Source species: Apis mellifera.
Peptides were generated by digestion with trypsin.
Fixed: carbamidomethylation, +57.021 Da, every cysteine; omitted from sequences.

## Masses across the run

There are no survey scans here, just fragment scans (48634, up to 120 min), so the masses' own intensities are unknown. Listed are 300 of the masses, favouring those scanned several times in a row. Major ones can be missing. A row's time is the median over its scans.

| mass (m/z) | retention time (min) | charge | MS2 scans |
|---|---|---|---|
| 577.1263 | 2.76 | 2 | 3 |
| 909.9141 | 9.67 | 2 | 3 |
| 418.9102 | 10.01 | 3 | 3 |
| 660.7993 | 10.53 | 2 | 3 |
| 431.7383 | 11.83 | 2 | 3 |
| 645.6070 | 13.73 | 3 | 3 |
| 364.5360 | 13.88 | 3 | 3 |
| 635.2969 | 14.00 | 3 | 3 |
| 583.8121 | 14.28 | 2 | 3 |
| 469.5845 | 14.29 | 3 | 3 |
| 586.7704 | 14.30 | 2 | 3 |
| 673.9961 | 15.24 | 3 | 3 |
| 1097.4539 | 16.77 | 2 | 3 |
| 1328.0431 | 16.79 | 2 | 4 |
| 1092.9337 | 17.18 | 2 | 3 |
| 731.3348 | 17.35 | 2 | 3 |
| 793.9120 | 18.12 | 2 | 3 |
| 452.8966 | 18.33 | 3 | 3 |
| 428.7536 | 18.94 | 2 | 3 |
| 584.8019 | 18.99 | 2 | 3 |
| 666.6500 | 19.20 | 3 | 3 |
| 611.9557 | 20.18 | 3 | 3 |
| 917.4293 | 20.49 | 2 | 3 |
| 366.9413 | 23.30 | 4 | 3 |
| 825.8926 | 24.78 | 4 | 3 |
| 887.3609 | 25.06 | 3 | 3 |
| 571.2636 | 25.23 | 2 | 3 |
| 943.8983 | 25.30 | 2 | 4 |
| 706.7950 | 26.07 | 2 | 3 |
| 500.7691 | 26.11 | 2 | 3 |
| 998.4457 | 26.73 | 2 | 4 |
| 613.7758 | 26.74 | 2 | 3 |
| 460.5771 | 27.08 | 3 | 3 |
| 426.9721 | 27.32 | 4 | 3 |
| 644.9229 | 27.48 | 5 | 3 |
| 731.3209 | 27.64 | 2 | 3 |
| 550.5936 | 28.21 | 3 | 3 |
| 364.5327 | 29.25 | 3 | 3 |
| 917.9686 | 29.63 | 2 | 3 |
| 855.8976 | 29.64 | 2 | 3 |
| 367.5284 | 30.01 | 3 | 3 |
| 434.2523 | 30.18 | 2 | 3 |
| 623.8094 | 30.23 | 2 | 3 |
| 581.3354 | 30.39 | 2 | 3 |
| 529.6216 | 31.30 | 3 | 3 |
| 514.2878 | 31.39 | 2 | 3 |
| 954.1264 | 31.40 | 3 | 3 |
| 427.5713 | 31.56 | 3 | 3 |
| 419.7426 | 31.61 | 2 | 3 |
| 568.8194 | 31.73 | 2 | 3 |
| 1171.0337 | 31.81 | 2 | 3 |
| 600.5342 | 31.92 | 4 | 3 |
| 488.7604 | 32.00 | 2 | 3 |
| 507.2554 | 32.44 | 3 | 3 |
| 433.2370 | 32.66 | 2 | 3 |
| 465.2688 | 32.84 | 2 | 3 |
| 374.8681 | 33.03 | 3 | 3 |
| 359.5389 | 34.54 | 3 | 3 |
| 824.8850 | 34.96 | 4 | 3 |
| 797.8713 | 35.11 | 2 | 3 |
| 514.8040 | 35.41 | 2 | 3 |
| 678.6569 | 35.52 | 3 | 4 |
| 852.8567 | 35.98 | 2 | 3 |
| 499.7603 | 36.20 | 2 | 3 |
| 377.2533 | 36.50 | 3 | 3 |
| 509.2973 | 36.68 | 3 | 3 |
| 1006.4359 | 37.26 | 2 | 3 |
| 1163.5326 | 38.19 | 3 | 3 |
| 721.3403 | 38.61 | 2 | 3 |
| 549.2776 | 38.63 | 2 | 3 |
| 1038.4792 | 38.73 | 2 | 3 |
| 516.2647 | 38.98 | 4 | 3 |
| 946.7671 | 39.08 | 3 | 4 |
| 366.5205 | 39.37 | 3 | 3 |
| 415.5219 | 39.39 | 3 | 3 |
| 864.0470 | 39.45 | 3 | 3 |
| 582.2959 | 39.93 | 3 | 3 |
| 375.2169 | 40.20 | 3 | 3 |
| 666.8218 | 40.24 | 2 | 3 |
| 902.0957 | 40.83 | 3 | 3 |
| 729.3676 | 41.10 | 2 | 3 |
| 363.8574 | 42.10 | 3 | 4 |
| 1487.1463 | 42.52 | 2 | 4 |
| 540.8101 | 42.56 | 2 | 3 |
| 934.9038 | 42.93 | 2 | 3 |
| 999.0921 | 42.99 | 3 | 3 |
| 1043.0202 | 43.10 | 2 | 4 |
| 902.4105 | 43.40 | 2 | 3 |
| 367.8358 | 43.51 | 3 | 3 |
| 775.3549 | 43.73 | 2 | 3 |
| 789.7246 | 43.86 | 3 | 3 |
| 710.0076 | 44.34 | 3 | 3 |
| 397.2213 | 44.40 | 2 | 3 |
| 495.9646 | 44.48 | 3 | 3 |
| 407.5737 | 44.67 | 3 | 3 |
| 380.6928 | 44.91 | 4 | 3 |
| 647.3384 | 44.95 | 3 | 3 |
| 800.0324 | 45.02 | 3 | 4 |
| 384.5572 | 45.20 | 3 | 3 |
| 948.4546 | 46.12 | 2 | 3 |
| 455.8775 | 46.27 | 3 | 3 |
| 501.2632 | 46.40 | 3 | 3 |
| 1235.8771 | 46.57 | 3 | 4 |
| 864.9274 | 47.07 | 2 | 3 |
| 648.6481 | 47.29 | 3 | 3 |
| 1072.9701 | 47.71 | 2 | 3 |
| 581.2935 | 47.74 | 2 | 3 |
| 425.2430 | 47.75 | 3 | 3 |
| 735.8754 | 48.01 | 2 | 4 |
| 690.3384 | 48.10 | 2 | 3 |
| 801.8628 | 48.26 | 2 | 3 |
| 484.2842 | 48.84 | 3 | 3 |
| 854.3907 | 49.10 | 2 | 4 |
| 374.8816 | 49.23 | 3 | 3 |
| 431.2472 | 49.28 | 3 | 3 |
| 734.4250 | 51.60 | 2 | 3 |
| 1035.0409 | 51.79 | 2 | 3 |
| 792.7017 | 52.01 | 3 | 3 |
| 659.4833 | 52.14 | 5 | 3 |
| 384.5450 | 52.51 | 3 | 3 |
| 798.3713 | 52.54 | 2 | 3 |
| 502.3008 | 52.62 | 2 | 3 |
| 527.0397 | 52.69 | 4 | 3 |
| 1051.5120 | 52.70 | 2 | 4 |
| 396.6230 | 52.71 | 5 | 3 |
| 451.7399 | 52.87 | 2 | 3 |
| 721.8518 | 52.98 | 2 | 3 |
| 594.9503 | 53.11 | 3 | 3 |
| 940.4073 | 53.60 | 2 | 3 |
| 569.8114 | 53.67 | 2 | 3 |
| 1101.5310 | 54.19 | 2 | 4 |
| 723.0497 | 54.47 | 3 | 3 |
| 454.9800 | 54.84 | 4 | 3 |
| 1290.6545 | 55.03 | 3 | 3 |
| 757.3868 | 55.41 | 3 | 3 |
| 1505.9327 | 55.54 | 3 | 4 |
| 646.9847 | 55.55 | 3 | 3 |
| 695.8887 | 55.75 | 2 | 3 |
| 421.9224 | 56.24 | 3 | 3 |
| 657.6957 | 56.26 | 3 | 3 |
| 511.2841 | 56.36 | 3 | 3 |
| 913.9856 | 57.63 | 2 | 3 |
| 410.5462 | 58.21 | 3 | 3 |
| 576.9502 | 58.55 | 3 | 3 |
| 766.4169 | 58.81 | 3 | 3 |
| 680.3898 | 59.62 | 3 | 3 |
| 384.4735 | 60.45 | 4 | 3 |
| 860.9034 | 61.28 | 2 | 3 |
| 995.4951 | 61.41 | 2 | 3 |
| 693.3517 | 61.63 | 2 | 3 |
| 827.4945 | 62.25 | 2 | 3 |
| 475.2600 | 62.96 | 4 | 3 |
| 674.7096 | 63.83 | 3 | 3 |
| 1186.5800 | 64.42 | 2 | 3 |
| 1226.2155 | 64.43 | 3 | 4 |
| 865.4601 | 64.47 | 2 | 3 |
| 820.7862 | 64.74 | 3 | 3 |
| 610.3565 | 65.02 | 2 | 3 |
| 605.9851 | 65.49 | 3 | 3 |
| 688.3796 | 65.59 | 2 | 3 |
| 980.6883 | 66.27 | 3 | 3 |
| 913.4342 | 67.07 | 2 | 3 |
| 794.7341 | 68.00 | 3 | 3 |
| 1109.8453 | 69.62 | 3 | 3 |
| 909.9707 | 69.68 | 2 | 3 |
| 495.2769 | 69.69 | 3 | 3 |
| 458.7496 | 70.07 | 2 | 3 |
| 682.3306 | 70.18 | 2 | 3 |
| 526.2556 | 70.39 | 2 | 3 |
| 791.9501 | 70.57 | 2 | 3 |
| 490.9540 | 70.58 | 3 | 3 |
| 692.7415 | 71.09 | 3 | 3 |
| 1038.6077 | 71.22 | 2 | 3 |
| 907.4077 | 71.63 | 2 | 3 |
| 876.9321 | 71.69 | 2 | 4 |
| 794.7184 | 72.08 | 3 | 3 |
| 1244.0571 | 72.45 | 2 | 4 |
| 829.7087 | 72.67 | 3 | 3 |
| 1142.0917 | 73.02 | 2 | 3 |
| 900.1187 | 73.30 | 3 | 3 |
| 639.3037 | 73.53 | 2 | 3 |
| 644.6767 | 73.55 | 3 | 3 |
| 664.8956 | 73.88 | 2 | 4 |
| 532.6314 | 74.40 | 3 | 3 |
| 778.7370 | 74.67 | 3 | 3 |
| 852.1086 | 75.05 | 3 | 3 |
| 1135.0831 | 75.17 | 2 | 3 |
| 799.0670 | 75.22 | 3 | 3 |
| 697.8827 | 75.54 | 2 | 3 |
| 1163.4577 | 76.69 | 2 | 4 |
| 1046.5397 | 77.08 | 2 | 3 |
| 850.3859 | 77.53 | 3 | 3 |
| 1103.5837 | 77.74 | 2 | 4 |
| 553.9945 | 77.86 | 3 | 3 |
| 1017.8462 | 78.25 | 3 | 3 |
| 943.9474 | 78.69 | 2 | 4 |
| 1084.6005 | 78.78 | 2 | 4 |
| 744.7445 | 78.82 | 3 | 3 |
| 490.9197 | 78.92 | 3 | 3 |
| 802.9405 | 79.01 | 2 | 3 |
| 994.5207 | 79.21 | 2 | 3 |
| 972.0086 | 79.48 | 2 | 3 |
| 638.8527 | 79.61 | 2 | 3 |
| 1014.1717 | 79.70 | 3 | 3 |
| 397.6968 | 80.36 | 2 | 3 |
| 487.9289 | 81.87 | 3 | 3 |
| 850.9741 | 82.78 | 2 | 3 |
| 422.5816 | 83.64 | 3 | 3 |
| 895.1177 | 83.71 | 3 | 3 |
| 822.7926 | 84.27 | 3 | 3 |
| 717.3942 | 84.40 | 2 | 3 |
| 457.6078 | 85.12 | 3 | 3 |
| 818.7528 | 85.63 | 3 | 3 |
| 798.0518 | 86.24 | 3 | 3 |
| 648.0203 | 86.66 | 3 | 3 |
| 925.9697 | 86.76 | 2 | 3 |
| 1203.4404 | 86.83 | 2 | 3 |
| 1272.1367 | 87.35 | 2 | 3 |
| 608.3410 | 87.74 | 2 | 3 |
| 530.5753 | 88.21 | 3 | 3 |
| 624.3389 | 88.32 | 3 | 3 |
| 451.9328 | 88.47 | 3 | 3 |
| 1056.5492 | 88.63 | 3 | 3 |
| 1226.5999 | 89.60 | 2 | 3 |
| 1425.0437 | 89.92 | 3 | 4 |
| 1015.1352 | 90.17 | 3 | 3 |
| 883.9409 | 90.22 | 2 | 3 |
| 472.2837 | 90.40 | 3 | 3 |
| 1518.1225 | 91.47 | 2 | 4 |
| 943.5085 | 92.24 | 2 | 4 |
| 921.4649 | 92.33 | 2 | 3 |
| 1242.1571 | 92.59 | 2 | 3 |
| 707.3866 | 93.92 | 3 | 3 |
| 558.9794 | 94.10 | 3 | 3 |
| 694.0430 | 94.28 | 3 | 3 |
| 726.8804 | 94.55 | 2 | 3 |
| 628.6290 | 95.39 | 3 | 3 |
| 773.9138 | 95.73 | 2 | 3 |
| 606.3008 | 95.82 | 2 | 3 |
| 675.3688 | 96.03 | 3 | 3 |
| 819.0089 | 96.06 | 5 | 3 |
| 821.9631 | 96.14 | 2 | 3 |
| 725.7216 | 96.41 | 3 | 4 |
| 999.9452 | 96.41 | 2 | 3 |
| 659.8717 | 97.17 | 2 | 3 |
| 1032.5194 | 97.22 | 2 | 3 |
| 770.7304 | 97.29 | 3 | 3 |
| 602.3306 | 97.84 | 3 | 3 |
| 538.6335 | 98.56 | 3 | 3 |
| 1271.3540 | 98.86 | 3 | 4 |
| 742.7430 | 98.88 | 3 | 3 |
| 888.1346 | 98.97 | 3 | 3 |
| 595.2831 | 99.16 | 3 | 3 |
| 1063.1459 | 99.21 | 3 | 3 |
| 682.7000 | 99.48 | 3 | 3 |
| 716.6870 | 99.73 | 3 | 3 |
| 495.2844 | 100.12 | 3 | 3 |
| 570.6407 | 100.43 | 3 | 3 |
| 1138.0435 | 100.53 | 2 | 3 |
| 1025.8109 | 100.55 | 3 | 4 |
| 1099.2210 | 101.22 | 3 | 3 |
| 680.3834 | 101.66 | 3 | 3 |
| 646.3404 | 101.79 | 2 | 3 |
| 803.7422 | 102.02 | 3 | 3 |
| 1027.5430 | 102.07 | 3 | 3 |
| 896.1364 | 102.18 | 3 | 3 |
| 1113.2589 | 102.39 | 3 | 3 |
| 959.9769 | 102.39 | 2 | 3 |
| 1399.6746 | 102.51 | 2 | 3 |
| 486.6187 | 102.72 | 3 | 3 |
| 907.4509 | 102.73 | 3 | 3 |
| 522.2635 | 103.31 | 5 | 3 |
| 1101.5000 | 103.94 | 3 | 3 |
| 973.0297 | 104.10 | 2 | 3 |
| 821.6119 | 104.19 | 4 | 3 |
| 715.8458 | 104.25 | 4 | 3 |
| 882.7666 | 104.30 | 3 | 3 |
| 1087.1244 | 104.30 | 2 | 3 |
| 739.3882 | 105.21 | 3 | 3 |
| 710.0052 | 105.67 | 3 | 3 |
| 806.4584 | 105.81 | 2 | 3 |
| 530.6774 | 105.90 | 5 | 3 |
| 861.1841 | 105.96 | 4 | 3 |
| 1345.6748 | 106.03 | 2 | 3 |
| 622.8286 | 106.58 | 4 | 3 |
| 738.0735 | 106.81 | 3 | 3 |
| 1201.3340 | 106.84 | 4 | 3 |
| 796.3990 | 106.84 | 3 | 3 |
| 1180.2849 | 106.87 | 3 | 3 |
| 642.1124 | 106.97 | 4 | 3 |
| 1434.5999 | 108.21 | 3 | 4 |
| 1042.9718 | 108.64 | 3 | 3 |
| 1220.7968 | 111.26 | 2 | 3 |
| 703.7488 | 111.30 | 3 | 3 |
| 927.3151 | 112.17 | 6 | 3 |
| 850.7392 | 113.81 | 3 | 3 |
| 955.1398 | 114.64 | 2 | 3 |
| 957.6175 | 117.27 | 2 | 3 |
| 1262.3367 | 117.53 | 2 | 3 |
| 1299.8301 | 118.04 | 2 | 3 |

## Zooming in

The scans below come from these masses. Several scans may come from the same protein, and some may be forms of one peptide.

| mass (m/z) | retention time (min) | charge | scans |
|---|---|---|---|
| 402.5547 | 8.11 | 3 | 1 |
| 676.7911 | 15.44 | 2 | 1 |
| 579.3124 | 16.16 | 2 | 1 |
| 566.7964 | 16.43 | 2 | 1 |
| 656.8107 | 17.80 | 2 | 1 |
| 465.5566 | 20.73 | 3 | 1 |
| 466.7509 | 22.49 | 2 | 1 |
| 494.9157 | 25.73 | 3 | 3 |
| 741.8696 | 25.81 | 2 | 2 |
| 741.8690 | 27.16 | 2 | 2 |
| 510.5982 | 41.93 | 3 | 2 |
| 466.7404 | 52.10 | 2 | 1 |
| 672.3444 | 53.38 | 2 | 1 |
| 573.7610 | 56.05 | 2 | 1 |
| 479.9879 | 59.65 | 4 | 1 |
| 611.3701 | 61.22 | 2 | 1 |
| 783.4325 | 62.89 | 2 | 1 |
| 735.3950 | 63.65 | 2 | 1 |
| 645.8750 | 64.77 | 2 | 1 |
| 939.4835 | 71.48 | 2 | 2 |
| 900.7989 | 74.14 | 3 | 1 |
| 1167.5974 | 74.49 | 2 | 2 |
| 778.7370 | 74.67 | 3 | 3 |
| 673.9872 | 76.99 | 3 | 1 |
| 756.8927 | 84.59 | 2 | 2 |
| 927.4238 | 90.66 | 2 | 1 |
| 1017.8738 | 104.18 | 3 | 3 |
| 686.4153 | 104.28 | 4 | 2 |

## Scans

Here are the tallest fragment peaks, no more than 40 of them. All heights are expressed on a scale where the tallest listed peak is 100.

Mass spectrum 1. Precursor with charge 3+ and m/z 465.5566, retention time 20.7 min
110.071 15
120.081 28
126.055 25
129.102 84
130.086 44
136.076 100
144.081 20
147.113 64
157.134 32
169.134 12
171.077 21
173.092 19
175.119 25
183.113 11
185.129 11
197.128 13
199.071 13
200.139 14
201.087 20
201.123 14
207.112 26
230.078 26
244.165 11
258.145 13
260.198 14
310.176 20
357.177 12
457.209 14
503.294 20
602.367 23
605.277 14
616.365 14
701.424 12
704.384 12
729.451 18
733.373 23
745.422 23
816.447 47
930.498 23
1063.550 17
Peptide: ESDDQLREQFK [toss-up, 60%]; else anything else [toss-up, 40%]
Annotated peaks: 120.081 imm(F), 129.102 y1-18, 130.086 y1-17, 147.113 y1, 199.071 b2-18, 930.498 y7-18, 1063.550 y8

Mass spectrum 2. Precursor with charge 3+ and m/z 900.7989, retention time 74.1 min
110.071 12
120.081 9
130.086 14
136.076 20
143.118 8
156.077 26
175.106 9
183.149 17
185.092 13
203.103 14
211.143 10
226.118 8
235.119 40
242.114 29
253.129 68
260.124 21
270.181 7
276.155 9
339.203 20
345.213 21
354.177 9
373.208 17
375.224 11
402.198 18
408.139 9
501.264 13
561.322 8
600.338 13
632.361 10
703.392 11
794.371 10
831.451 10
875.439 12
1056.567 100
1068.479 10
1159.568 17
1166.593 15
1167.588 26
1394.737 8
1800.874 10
Peptide: TTQAVVVSLYEDPIQPQQAASVVEK [very likely, 90%]
Annotated peaks: 130.086 y1-17, 136.076 imm(Y), 175.106 a2, 183.149 PI-28 internal, 185.092 b2-18, 203.103 b2, 211.143 PI internal, 226.118 QP internal, 270.181 AVV internal, 276.155 y2, 339.203 PIQ internal, 354.177 QPQ internal, 375.224 y3, 402.198 b4, 408.139 YED internal, 501.264 b5, 561.322 y5, 600.338 b6, 632.361 y6, 703.392 y7, 831.451 y8, 1056.567 y10, 1167.588 y11-17

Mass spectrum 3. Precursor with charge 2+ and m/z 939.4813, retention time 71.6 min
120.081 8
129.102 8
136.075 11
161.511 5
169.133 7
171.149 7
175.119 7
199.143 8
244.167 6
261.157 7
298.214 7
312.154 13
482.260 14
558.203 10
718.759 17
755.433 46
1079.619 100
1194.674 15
Peptide: FLTCYNPNIPLAIGER [very likely, 85%]; else anything else [long shot, 15%]
Annotated peaks: 120.081 imm(F), 136.075 imm(Y), 175.119 y1, 261.157 b2, 298.214 LAI internal, 755.433 y7, 1079.619 y10

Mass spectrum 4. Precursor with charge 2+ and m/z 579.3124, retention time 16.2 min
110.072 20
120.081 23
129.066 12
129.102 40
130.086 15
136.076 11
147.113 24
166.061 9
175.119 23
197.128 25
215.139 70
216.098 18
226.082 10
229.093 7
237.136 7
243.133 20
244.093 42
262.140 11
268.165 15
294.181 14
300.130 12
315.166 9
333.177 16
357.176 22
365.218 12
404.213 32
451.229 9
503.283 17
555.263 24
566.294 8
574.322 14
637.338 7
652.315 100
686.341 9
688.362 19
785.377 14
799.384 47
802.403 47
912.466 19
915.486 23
Peptide: EIINNAVAADK [near certain, 99%]
Annotated peaks: 129.102 y1-18, 130.086 y1-17, 147.113 y1, 215.139 a2, 243.133 b2, 262.140 y2, 300.130 NNA internal, 315.166 y3-18, 333.177 y3, 357.176 VAAD internal, 404.213 y4, 503.283 y5, 566.294 b5-18, 574.322 y6, 688.362 y7, 785.377 y8-17, 802.403 y8, 915.486 y9

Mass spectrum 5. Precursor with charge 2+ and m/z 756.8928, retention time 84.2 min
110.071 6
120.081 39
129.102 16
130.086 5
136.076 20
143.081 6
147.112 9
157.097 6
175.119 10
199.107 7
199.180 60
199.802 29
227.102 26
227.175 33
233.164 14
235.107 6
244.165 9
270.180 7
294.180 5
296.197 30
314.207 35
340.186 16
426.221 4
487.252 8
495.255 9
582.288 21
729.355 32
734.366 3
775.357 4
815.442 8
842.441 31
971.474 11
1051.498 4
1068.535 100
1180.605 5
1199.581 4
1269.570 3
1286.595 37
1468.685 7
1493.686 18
Peptide: LISMPEIFSSNFK [near certain, 99%]
Annotated peaks: 120.081 imm(F), 129.102 y1-18, 130.086 y1-17, 147.112 y1, 199.107 PE-28 internal, 199.180 a2, 227.102 PE internal, 227.175 b2, 235.107 FS internal, 294.180 y2, 296.197 b3-18, 314.207 b3, 340.186 PEI internal, 487.252 PEIF internal, 495.255 y4, 582.288 y5, 729.355 y6, 842.441 y7, 971.474 y8, 1051.498 y9-17, 1068.535 y9, 1199.581 y10, 1269.570 y11-17, 1286.595 y11

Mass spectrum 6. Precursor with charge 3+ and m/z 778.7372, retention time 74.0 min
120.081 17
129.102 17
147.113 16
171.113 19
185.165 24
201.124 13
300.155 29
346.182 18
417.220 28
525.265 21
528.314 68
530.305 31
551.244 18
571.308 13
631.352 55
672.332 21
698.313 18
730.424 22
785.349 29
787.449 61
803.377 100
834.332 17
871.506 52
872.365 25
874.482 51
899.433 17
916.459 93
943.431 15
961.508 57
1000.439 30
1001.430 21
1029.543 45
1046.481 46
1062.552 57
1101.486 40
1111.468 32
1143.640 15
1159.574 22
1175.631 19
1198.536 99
Peptide: LVQGFEEQDILTSSGVTLAGNR [near certain, 99%]
Annotated peaks: 120.081 imm(F), 185.165 a2, 346.182 y3, 417.220 y4, 530.305 y5, 631.352 y6, 730.424 y7, 787.449 y8, 874.482 y9, 961.508 y10, 1046.481 b9, 1062.552 y11, 1159.574 b10, 1175.631 y12

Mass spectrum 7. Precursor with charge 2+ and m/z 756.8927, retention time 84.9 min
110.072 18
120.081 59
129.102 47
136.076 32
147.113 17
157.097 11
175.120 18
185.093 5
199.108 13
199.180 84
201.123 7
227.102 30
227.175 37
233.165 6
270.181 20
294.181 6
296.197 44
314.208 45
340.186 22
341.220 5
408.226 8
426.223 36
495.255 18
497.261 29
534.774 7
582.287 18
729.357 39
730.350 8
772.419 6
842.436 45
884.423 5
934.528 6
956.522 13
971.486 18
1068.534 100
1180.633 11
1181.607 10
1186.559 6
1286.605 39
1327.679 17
Same precursor as scan 5. Shared peaks include that scan's y2, y4, y5, y6, y7, y8, y9 and y11.
Peptide: LISMPEIFSSNFK [near certain, 99%]
Annotated peaks: 120.081 imm(F), 129.102 y1-18, 147.113 y1, 199.108 PE-28 internal, 199.180 a2, 201.123 IS internal, 227.102 PE internal, 227.175 b2, 294.181 y2, 296.197 b3-18, 314.208 b3, 340.186 PEI internal, 408.226 y3, 495.255 y4, 534.774 y9^2, 582.287 y5, 729.357 y6, 842.436 y7, 971.486 y8, 1068.534 y9, 1286.605 y11

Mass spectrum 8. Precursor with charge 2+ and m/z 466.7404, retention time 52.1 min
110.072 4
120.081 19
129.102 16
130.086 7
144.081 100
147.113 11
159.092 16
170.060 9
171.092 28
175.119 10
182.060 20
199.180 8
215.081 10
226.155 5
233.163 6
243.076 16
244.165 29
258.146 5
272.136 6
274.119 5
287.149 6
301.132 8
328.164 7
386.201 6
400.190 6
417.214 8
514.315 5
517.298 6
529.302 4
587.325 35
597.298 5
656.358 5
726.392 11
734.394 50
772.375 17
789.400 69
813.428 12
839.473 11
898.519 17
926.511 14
Peptide: IFDDPTPK [toss-up, 50%]; else anything else [toss-up, 50%]
Annotated peaks: 120.081 imm(F), 129.102 y1-18, 130.086 y1-17, 147.113 y1, 226.155 y2-18, 233.163 a2, 244.165 y2

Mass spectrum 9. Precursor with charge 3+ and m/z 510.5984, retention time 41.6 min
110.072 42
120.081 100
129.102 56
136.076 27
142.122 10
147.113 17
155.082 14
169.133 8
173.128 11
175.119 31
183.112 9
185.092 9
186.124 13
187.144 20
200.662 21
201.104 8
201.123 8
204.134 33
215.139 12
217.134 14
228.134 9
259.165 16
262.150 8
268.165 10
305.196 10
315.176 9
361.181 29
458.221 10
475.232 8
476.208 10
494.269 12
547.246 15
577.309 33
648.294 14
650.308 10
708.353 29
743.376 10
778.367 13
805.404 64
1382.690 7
Peptide: FPGLLSHQESMVGK [very likely, 90%]
Annotated peaks: 110.072 imm(H), 120.081 imm(F), 129.102 y1-18, 147.113 y1, 186.124 y2-18, 204.134 y2, 217.134 a2, 268.165 PGL internal, 458.221 y8^2, 650.308 y6, 778.367 y7, 1382.690 y13

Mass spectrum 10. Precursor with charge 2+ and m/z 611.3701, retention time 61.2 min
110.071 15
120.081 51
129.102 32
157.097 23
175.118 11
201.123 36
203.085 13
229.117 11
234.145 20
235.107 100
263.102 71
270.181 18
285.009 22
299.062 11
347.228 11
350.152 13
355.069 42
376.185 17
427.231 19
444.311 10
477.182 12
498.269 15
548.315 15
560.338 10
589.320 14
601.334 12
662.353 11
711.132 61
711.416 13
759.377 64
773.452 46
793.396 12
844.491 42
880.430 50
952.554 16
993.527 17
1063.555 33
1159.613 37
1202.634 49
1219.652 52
Peptide: no peptide assigned

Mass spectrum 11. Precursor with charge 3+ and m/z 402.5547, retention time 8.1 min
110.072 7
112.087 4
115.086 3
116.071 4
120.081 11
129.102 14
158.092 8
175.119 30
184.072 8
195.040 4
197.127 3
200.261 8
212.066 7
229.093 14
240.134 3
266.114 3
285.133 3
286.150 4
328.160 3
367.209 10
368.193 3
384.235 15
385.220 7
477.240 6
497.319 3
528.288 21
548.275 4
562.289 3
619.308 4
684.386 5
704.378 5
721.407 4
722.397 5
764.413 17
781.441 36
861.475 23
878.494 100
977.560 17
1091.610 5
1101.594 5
Peptide: NNVPPRPAGQR [near certain, 99%]
Annotated peaks: 112.087 imm(R-17), 158.092 y1-17, 175.119 y1, 197.127 VP internal, 212.066 b2-17, 229.093 b2, 286.150 y2-17, 328.160 b3, 528.288 y5, 684.386 y6, 764.413 y7-17, 781.441 y7, 861.475 y8-17, 878.494 y8, 977.560 y9, 1091.610 y10

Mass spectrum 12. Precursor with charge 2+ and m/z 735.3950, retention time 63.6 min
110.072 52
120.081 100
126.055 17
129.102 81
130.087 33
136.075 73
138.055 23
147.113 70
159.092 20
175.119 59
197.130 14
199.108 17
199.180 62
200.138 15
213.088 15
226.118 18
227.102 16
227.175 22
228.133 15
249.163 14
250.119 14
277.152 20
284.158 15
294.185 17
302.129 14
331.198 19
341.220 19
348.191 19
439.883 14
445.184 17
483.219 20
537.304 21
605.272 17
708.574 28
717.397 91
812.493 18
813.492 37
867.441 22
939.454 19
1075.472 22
Peptide: LLNYVCGLNIYK [likely, 75%]; else anything else [long shot, 25%]
Annotated peaks: 129.102 y1-18, 130.087 y1-17, 136.075 imm(Y), 147.113 y1, 199.180 a2, 227.175 b2, 341.220 b3, 445.184 CGLN internal, 537.304 y4, 867.441 y7

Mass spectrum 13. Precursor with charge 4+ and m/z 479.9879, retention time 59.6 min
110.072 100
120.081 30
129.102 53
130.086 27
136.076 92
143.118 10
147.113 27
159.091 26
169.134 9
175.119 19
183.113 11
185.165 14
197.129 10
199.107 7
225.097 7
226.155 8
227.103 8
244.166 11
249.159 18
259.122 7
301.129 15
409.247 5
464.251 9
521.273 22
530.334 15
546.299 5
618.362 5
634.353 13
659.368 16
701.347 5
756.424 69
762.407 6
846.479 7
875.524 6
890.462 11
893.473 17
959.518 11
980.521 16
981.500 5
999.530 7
Peptide: LYSSWYHSHPELLER [very likely, 90%]
Annotated peaks: 110.072 imm(H), 136.076 imm(Y), 159.091 imm(W), 175.119 y1, 199.107 PE-28 internal, 225.097 HS internal, 227.103 PE internal, 249.159 a2, 301.129 YH internal, 530.334 y4, 659.368 y5, 756.424 y6, 893.473 y7, 980.521 y8

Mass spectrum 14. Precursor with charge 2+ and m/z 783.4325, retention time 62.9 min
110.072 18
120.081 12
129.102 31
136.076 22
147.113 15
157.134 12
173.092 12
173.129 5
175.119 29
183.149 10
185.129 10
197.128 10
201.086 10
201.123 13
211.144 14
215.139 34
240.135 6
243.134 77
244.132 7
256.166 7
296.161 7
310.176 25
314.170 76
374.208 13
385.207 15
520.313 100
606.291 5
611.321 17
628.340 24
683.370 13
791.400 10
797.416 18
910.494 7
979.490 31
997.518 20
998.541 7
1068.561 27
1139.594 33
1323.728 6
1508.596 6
Peptide: IEALAASINYPLYK [near certain, 99%]
Annotated peaks: 129.102 y1-18, 136.076 imm(Y), 147.113 y1, 157.134 AL-28 internal, 173.092 EA-28 internal, 173.129 SI-28 internal, 183.149 PL-28 internal, 185.129 AL internal, 201.086 EA internal, 201.123 SI internal, 211.144 PL internal, 215.139 a2, 243.134 b2, 256.166 ALA internal, 296.161 b3-18, 310.176 y2, 314.170 b3, 374.208 YPL internal, 385.207 EALA internal, 520.313 y4, 683.370 y5, 797.416 y6, 910.494 y7, 997.518 y8, 1068.561 y9, 1139.594 y10, 1323.728 y12

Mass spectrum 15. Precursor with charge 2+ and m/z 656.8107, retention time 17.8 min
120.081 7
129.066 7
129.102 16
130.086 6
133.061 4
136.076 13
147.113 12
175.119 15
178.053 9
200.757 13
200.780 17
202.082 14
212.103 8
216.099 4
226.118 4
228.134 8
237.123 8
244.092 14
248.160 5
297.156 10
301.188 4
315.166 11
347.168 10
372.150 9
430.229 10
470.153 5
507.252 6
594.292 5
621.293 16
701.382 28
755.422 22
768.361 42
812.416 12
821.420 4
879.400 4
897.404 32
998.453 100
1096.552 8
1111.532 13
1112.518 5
Peptide: NSITEFNSGTSR [near certain, 99%]
Annotated peaks: 120.081 imm(F), 175.119 y1, 202.082 b2, 297.156 b3-18, 315.166 b3, 507.252 y5, 621.293 y6, 768.361 y7, 879.400 y8-18, 897.404 y8, 998.453 y9, 1111.532 y10

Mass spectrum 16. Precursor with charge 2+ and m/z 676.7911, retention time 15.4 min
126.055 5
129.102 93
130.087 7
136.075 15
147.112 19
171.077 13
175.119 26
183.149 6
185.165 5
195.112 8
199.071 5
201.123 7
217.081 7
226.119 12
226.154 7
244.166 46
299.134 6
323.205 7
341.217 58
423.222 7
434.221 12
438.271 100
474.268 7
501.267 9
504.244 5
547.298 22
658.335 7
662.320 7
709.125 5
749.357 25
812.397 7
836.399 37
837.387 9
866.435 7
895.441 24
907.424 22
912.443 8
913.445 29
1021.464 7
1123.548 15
Peptide: TDDNASSDIMQR [near certain, 99%]
Annotated peaks: 175.119 y1, 199.071 b2-18, 217.081 b2, 434.221 y3, 547.298 y4, 662.320 y5, 749.357 y6, 836.399 y7, 907.424 y8, 1021.464 y9

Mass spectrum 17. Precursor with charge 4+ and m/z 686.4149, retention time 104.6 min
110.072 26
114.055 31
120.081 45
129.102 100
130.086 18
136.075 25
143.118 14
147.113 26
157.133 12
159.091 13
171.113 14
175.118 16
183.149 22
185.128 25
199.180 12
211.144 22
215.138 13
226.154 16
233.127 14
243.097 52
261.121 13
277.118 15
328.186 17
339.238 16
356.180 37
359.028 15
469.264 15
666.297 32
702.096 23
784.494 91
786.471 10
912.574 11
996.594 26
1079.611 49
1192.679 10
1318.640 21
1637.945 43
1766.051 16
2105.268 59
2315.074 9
Peptide: [+42.0106]-AELIAVPLKKPSDVDVIKPLTNVIK [very likely, 90%]
Annotated peaks: 114.055 b1, 129.102 y1-18, 130.086 y1-17, 147.113 y1, 243.097 b2, 328.186 a3, 339.238 PLK internal, 356.180 b3, 469.264 b4, 702.096 y19^3, 784.494 y7, 912.574 y8, 1192.679 b22^2, 1637.945 y15, 1766.051 y16

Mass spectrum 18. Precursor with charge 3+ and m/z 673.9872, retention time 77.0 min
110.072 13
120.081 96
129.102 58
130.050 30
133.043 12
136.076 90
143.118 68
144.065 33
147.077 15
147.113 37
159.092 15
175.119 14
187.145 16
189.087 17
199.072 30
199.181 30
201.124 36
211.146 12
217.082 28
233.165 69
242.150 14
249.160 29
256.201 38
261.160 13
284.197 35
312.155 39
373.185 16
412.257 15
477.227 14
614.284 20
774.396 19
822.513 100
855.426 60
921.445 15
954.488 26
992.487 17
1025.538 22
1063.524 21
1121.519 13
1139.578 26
Peptide: DTLYECVNAVLQHSQDK [near certain, 99%]
Annotated peaks: 110.072 imm(H), 129.102 y1-18, 133.043 imm(C(cam)), 136.076 imm(Y), 147.113 y1, 189.087 a2, 199.072 b2-18, 217.082 b2, 284.197 AVL internal, 312.155 b3-18, 477.227 y4, 614.284 y5, 855.426 y7, 954.488 y8, 1025.538 y9, 1139.578 y10

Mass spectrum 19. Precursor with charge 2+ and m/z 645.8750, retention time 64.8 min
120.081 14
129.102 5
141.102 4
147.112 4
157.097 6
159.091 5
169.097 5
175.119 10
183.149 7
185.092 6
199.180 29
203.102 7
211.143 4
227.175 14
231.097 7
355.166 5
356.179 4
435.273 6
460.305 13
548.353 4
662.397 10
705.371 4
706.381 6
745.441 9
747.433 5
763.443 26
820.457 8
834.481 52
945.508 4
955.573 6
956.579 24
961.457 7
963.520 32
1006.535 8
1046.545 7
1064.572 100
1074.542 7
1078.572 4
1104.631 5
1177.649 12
Peptide: ILTEATNLFLR [near certain, 99%]
Annotated peaks: 120.081 imm(F), 175.119 y1, 199.180 a2, 203.102 TE-28 internal, 227.175 b2, 231.097 TE internal, 435.273 y3, 548.353 y4, 662.397 y5, 745.441 y6-18, 763.443 y6, 834.481 y7, 945.508 y8-18, 963.520 y8, 1064.572 y9, 1177.649 y10

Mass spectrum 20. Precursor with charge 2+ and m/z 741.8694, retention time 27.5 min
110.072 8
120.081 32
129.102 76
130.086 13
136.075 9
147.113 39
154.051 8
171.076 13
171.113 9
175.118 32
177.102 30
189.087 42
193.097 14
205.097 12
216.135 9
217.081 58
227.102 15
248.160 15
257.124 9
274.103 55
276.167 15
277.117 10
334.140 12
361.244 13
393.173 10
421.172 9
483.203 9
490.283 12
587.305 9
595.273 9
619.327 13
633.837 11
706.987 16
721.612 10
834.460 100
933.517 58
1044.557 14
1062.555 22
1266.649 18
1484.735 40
Peptide: SEGFEVSKEELTK [near certain, 99%]
Annotated peaks: 120.081 imm(F), 129.102 y1-18, 130.086 y1-17, 147.113 y1, 177.102 GF-28 internal, 189.087 a2, 205.097 GF internal, 216.135 SK internal, 217.081 b2, 248.160 y2, 274.103 b3, 277.117 FE internal, 334.140 EGF internal, 361.244 y3, 393.173 a4, 421.172 b4, 490.283 y4, 619.327 y5, 633.837 y11^2, 834.460 y7, 933.517 y8, 1044.557 y9-18, 1062.555 y9, 1266.649 y11

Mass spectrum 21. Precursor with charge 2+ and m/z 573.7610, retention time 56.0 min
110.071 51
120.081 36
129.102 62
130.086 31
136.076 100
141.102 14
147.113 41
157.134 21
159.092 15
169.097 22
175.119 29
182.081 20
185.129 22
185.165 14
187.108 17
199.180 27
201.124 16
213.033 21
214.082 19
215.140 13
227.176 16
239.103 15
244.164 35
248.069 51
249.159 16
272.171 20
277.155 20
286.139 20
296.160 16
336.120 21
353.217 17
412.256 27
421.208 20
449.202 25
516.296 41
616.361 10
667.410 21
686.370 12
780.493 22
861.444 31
Peptide: LGDYLVSCGY [very likely, 90%]
Annotated peaks: 136.076 imm(Y), 182.081 y1, 239.103 y2, 286.139 b3, 421.208 a4, 449.202 b4

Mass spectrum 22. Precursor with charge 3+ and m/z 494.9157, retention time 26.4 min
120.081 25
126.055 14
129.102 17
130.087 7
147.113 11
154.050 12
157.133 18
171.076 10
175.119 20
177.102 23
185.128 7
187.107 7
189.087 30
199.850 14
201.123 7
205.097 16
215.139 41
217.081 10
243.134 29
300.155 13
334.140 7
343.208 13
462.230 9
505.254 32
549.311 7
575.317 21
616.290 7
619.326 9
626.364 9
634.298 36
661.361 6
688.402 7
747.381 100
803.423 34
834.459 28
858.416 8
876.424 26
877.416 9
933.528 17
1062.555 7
Same neutral mass as scan 20, in a different charge state. Shared peaks include that scan's b2, y1, y5, y7, y8 and y9.
Peptide: SEGFEVSKEELTK [near certain, 99%]
Annotated peaks: 120.081 imm(F), 129.102 y1-18, 130.087 y1-17, 147.113 y1, 189.087 a2, 217.081 b2, 619.326 y5, 834.459 y7, 933.528 y8, 1062.555 y9

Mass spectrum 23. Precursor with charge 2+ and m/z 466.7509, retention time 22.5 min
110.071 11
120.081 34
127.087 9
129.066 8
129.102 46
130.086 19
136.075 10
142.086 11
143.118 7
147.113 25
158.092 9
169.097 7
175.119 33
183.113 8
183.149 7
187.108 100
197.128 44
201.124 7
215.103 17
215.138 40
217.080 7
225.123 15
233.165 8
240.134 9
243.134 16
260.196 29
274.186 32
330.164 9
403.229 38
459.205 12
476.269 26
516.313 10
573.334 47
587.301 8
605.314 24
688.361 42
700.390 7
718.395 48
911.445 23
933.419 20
Peptide: DVIESELK [near certain, 99%]
Annotated peaks: 129.102 y1-18, 130.086 y1-17, 147.113 y1, 187.108 a2, 215.103 b2, 260.196 y2, 330.164 IES internal, 459.205 IESE internal, 476.269 y4, 587.301 y5-18, 605.314 y5, 700.390 y6-18, 718.395 y6

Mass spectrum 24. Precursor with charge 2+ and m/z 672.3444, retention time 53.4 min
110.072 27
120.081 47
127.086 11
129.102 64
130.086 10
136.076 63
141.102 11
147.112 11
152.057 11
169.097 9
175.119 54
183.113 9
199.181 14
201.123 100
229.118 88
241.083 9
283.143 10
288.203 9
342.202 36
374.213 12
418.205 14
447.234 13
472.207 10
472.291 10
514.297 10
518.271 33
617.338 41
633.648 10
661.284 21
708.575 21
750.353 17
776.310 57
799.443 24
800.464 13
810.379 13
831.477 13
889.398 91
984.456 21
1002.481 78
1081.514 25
Peptide: DLLLLDQDQDR [near certain, 99%]
Annotated peaks: 175.119 y1, 201.123 a2, 229.118 b2, 342.202 b3, 418.205 y3, 661.284 y5, 776.310 y6, 889.398 y7, 1002.481 y8

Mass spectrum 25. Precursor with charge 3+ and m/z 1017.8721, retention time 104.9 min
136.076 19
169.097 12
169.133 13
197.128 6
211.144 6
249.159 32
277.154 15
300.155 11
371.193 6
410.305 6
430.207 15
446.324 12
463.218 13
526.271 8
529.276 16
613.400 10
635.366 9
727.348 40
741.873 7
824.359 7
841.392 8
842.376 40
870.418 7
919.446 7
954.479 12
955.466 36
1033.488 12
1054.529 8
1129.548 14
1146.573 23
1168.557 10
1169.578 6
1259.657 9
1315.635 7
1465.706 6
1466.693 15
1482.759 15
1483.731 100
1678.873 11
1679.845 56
Peptide: none found

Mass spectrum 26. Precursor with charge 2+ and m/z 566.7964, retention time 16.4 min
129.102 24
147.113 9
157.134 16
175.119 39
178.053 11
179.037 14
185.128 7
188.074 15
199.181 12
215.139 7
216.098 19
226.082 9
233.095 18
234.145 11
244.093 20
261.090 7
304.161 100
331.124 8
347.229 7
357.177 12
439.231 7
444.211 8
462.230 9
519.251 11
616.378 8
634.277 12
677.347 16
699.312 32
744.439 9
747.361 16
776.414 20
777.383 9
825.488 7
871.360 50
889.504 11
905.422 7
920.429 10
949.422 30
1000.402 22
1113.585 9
Peptide: NELVNSEISK [near certain, 99%]
Annotated peaks: 129.102 y1-18, 147.113 y1, 216.098 a2, 226.082 b2-18, 234.145 y2, 244.093 b2, 331.124 NSE internal, 347.229 y3, 357.177 b3, 444.211 NSEI internal, 677.347 y6, 776.414 y7, 889.504 y8
Another precursor seems to contribute: MEGDMETYR, charge 2, m/z 566.23; its peaks: 175.119 y1, 261.090 b2, 439.231 y3, 699.312 y5, 871.360 y7, 1000.402 y8

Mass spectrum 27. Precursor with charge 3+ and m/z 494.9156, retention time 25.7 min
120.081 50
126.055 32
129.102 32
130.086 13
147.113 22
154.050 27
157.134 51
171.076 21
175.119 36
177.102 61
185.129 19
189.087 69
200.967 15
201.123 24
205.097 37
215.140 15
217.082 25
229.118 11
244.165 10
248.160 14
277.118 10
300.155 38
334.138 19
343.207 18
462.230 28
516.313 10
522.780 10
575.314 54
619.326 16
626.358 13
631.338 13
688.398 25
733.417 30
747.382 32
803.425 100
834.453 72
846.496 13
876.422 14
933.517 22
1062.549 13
Same precursor as scan 22. The peaks in common include scan 22's b2, y1, y5, y7, y8 and y9.
Peptide: SEGFEVSKEELTK [near certain, 99%]
Annotated peaks: 120.081 imm(F), 129.102 y1-18, 130.086 y1-17, 147.113 y1, 189.087 a2, 217.082 b2, 248.160 y2, 334.138 EGF internal, 522.780 y9-18^2, 619.326 y5, 834.453 y7, 933.517 y8, 1062.549 y9

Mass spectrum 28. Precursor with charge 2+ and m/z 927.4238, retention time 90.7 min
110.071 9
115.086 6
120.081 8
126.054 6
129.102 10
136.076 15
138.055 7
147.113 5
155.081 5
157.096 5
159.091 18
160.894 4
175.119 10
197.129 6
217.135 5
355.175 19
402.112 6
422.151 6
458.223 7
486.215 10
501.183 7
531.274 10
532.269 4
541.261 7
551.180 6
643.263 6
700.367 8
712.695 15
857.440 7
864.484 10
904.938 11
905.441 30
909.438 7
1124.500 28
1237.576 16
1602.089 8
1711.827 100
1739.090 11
Peptide: MPWAMITEFSEPVCR [very likely, 90%]
Annotated peaks: 120.081 imm(F), 159.091 imm(W), 175.119 y1, 355.175 PWA internal, 458.223 a4, 486.215 b4, 531.274 y4, 1124.500 y9, 1237.576 y10

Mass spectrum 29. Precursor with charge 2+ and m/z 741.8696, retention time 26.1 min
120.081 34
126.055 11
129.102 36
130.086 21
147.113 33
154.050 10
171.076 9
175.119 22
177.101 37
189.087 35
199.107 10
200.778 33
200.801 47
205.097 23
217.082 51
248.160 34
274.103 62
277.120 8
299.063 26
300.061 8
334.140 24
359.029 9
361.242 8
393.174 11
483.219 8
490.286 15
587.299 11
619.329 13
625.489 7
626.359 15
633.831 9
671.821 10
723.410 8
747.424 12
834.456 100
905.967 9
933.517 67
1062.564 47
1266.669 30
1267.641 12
The same neutral mass as scan 27, in a different charge state and at about the same time. The peaks in common include that scan's b2, y1, y2, y5, y7, y8 and y9.
Peptide: SEGFEVSKEELTK [near certain, 99%]
Annotated peaks: 120.081 imm(F), 129.102 y1-18, 130.086 y1-17, 147.113 y1, 177.101 GF-28 internal, 189.087 a2, 205.097 GF internal, 217.082 b2, 248.160 y2, 274.103 b3, 277.120 FE internal, 334.140 EGF internal, 361.242 y3, 490.286 y4, 619.329 y5, 633.831 y11^2, 747.424 y6, 834.456 y7, 933.517 y8, 1062.564 y9

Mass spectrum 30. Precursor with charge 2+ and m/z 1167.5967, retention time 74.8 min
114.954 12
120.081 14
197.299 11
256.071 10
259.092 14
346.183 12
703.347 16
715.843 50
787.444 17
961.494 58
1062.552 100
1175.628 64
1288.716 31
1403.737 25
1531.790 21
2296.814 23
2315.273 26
Same neutral mass as scan 6, in a different charge state. The peaks in common include that scan's y3, y8, y10, y11 and y12.
Peptide: LVQGFEEQDILTSSGVTLAGNR [very likely, 90%]
Annotated peaks: 120.081 imm(F), 259.092 EE internal, 346.183 y3, 787.444 y8, 961.494 y10, 1062.552 y11, 1175.628 y12, 1288.716 y13, 1403.737 y14, 1531.790 y15

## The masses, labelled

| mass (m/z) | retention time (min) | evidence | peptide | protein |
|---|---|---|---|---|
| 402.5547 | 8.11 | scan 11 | NNVPPRPAGQR | RING-type E3 ubiquitin transferase (A0A7M7R2Z9) |
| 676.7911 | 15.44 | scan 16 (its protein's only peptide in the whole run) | TDDNASSDIMQR | DnaJ homolog subfamily C member 13 isoform X1 (A0A7M7IF13) (rests on one peptide) |
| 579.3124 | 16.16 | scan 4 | EIINNAVAADK | Programmed cell death 6-interacting protein isoform X1 (A0A7M7RA11) |
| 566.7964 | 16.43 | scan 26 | NELVNSEISK | Programmed cell death 6-interacting protein isoform X1 (A0A7M7RA11) |
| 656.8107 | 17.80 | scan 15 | NSITEFNSGTSR | Interferon regulatory factor 2-binding protein-like B (A0A7M7R5R0) |
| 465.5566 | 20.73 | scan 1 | ESDDQLREQFK (uncertain) | Programmed cell death 6-interacting protein isoform X1 (A0A7M7RA11), if the peptide is right |
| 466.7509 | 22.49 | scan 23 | DVIESELK | Programmed cell death 6-interacting protein isoform X1 (A0A7M7RA11) |
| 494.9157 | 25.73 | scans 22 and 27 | SEGFEVSKEELTK | Profilin (Q6QEJ7) |
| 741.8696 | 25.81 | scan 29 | SEGFEVSKEELTK | Profilin (Q6QEJ7) |
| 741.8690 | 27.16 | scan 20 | SEGFEVSKEELTK | Profilin (Q6QEJ7) |
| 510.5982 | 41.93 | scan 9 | FPGLLSHQESMVGK | Large ribosomal subunit protein uL1 (A0A7M7GQC3) |
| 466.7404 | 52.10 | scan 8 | IFDDPTPK (uncertain) | Uncharacterized protein LOC408337 isoform X1 (A0A7M7MQ13), if the peptide is right |
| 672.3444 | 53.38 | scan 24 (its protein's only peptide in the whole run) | DLLLLDQDQDR | Unconventional myosin-Va isoform X1 (A0A7M7MT05) (rests on one peptide) |
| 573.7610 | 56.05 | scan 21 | LGDYLVSCGY | Profilin (Q6QEJ7) |
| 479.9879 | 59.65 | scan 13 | LYSSWYHSHPELLER | CAAX prenyl protease (A0A7M7RAH5) |
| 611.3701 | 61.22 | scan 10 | unknown | - |
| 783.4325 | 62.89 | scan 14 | IEALAASINYPLYK | CAAX prenyl protease (A0A7M7RAH5) |
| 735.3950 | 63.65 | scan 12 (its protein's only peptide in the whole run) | LLNYVCGLNIYK (uncertain) | Large ribosomal subunit protein mL54 (A0A7M7FZ31), if the peptide is right (rests on one peptide) |
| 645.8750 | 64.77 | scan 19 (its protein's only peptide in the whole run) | ILTEATNLFLR | Takeout (A0A087ZV30) (rests on one peptide) |
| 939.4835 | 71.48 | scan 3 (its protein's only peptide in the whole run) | FLTCYNPNIPLAIGER | Beta-1,3-glucosyltransferase (A0A7M7R8K9) (rests on one peptide) |
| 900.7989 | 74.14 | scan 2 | TTQAVVVSLYEDPIQPQQAASVVEK | Profilin (Q6QEJ7) |
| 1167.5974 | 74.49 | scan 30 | LVQGFEEQDILTSSGVTLAGNR | Profilin (Q6QEJ7) |
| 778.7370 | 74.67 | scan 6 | LVQGFEEQDILTSSGVTLAGNR | Profilin (Q6QEJ7) |
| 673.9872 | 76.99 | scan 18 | DTLYECVNAVLQHSQDK | Large ribosomal subunit protein uL1 (A0A7M7GQC3) |
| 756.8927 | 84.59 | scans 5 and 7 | LISMPEIFSSNFK | Programmed cell death 6-interacting protein isoform X1 (A0A7M7RA11) |
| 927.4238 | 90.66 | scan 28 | MPWAMITEFSEPVCR | Interferon regulatory factor 2-binding protein-like B (A0A7M7R5R0) |
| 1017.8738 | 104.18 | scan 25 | unknown | - |
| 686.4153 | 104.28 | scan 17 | [+42.0106]-AELIAVPLKKPSDVDVIKPLTNVIK | Programmed cell death 6-interacting protein isoform X1 (A0A7M7RA11) |

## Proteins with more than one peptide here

- Scans 2, 6, 20, 21, 22, 27, 29 and 30: 4 peptides of Profilin (Q6QEJ7). These scans cover residues 33-67 and 92-126 of its 126 residues.
- Scans 4, 5, 7, 17, 23 and 26: 5 peptides of Programmed cell death 6-interacting protein isoform X1 (412662, A0A7M7RA11). These scans cover residues 2-26, 336-348, 371-380, 493-503 and 560-567 of its 816 residues. Scan 1 may belong here too.
- Scans 9 and 18: 2 peptides of Large ribosomal subunit protein uL1 (LOC413868, A0A7M7GQC3). These scans cover residues 8-24 and 134-147 of its 217 residues.
- Scans 13 and 14: 2 peptides of CAAX prenyl protease (551466, A0A7M7RAH5). These scans cover residues 231-244 and 420-434 of its 442 residues.
- Scans 15 and 28: 2 peptides of Interferon regulatory factor 2-binding protein-like B (409876, A0A7M7R5R0). These scans cover residues 16-30 and 110-121 of its 478 residues.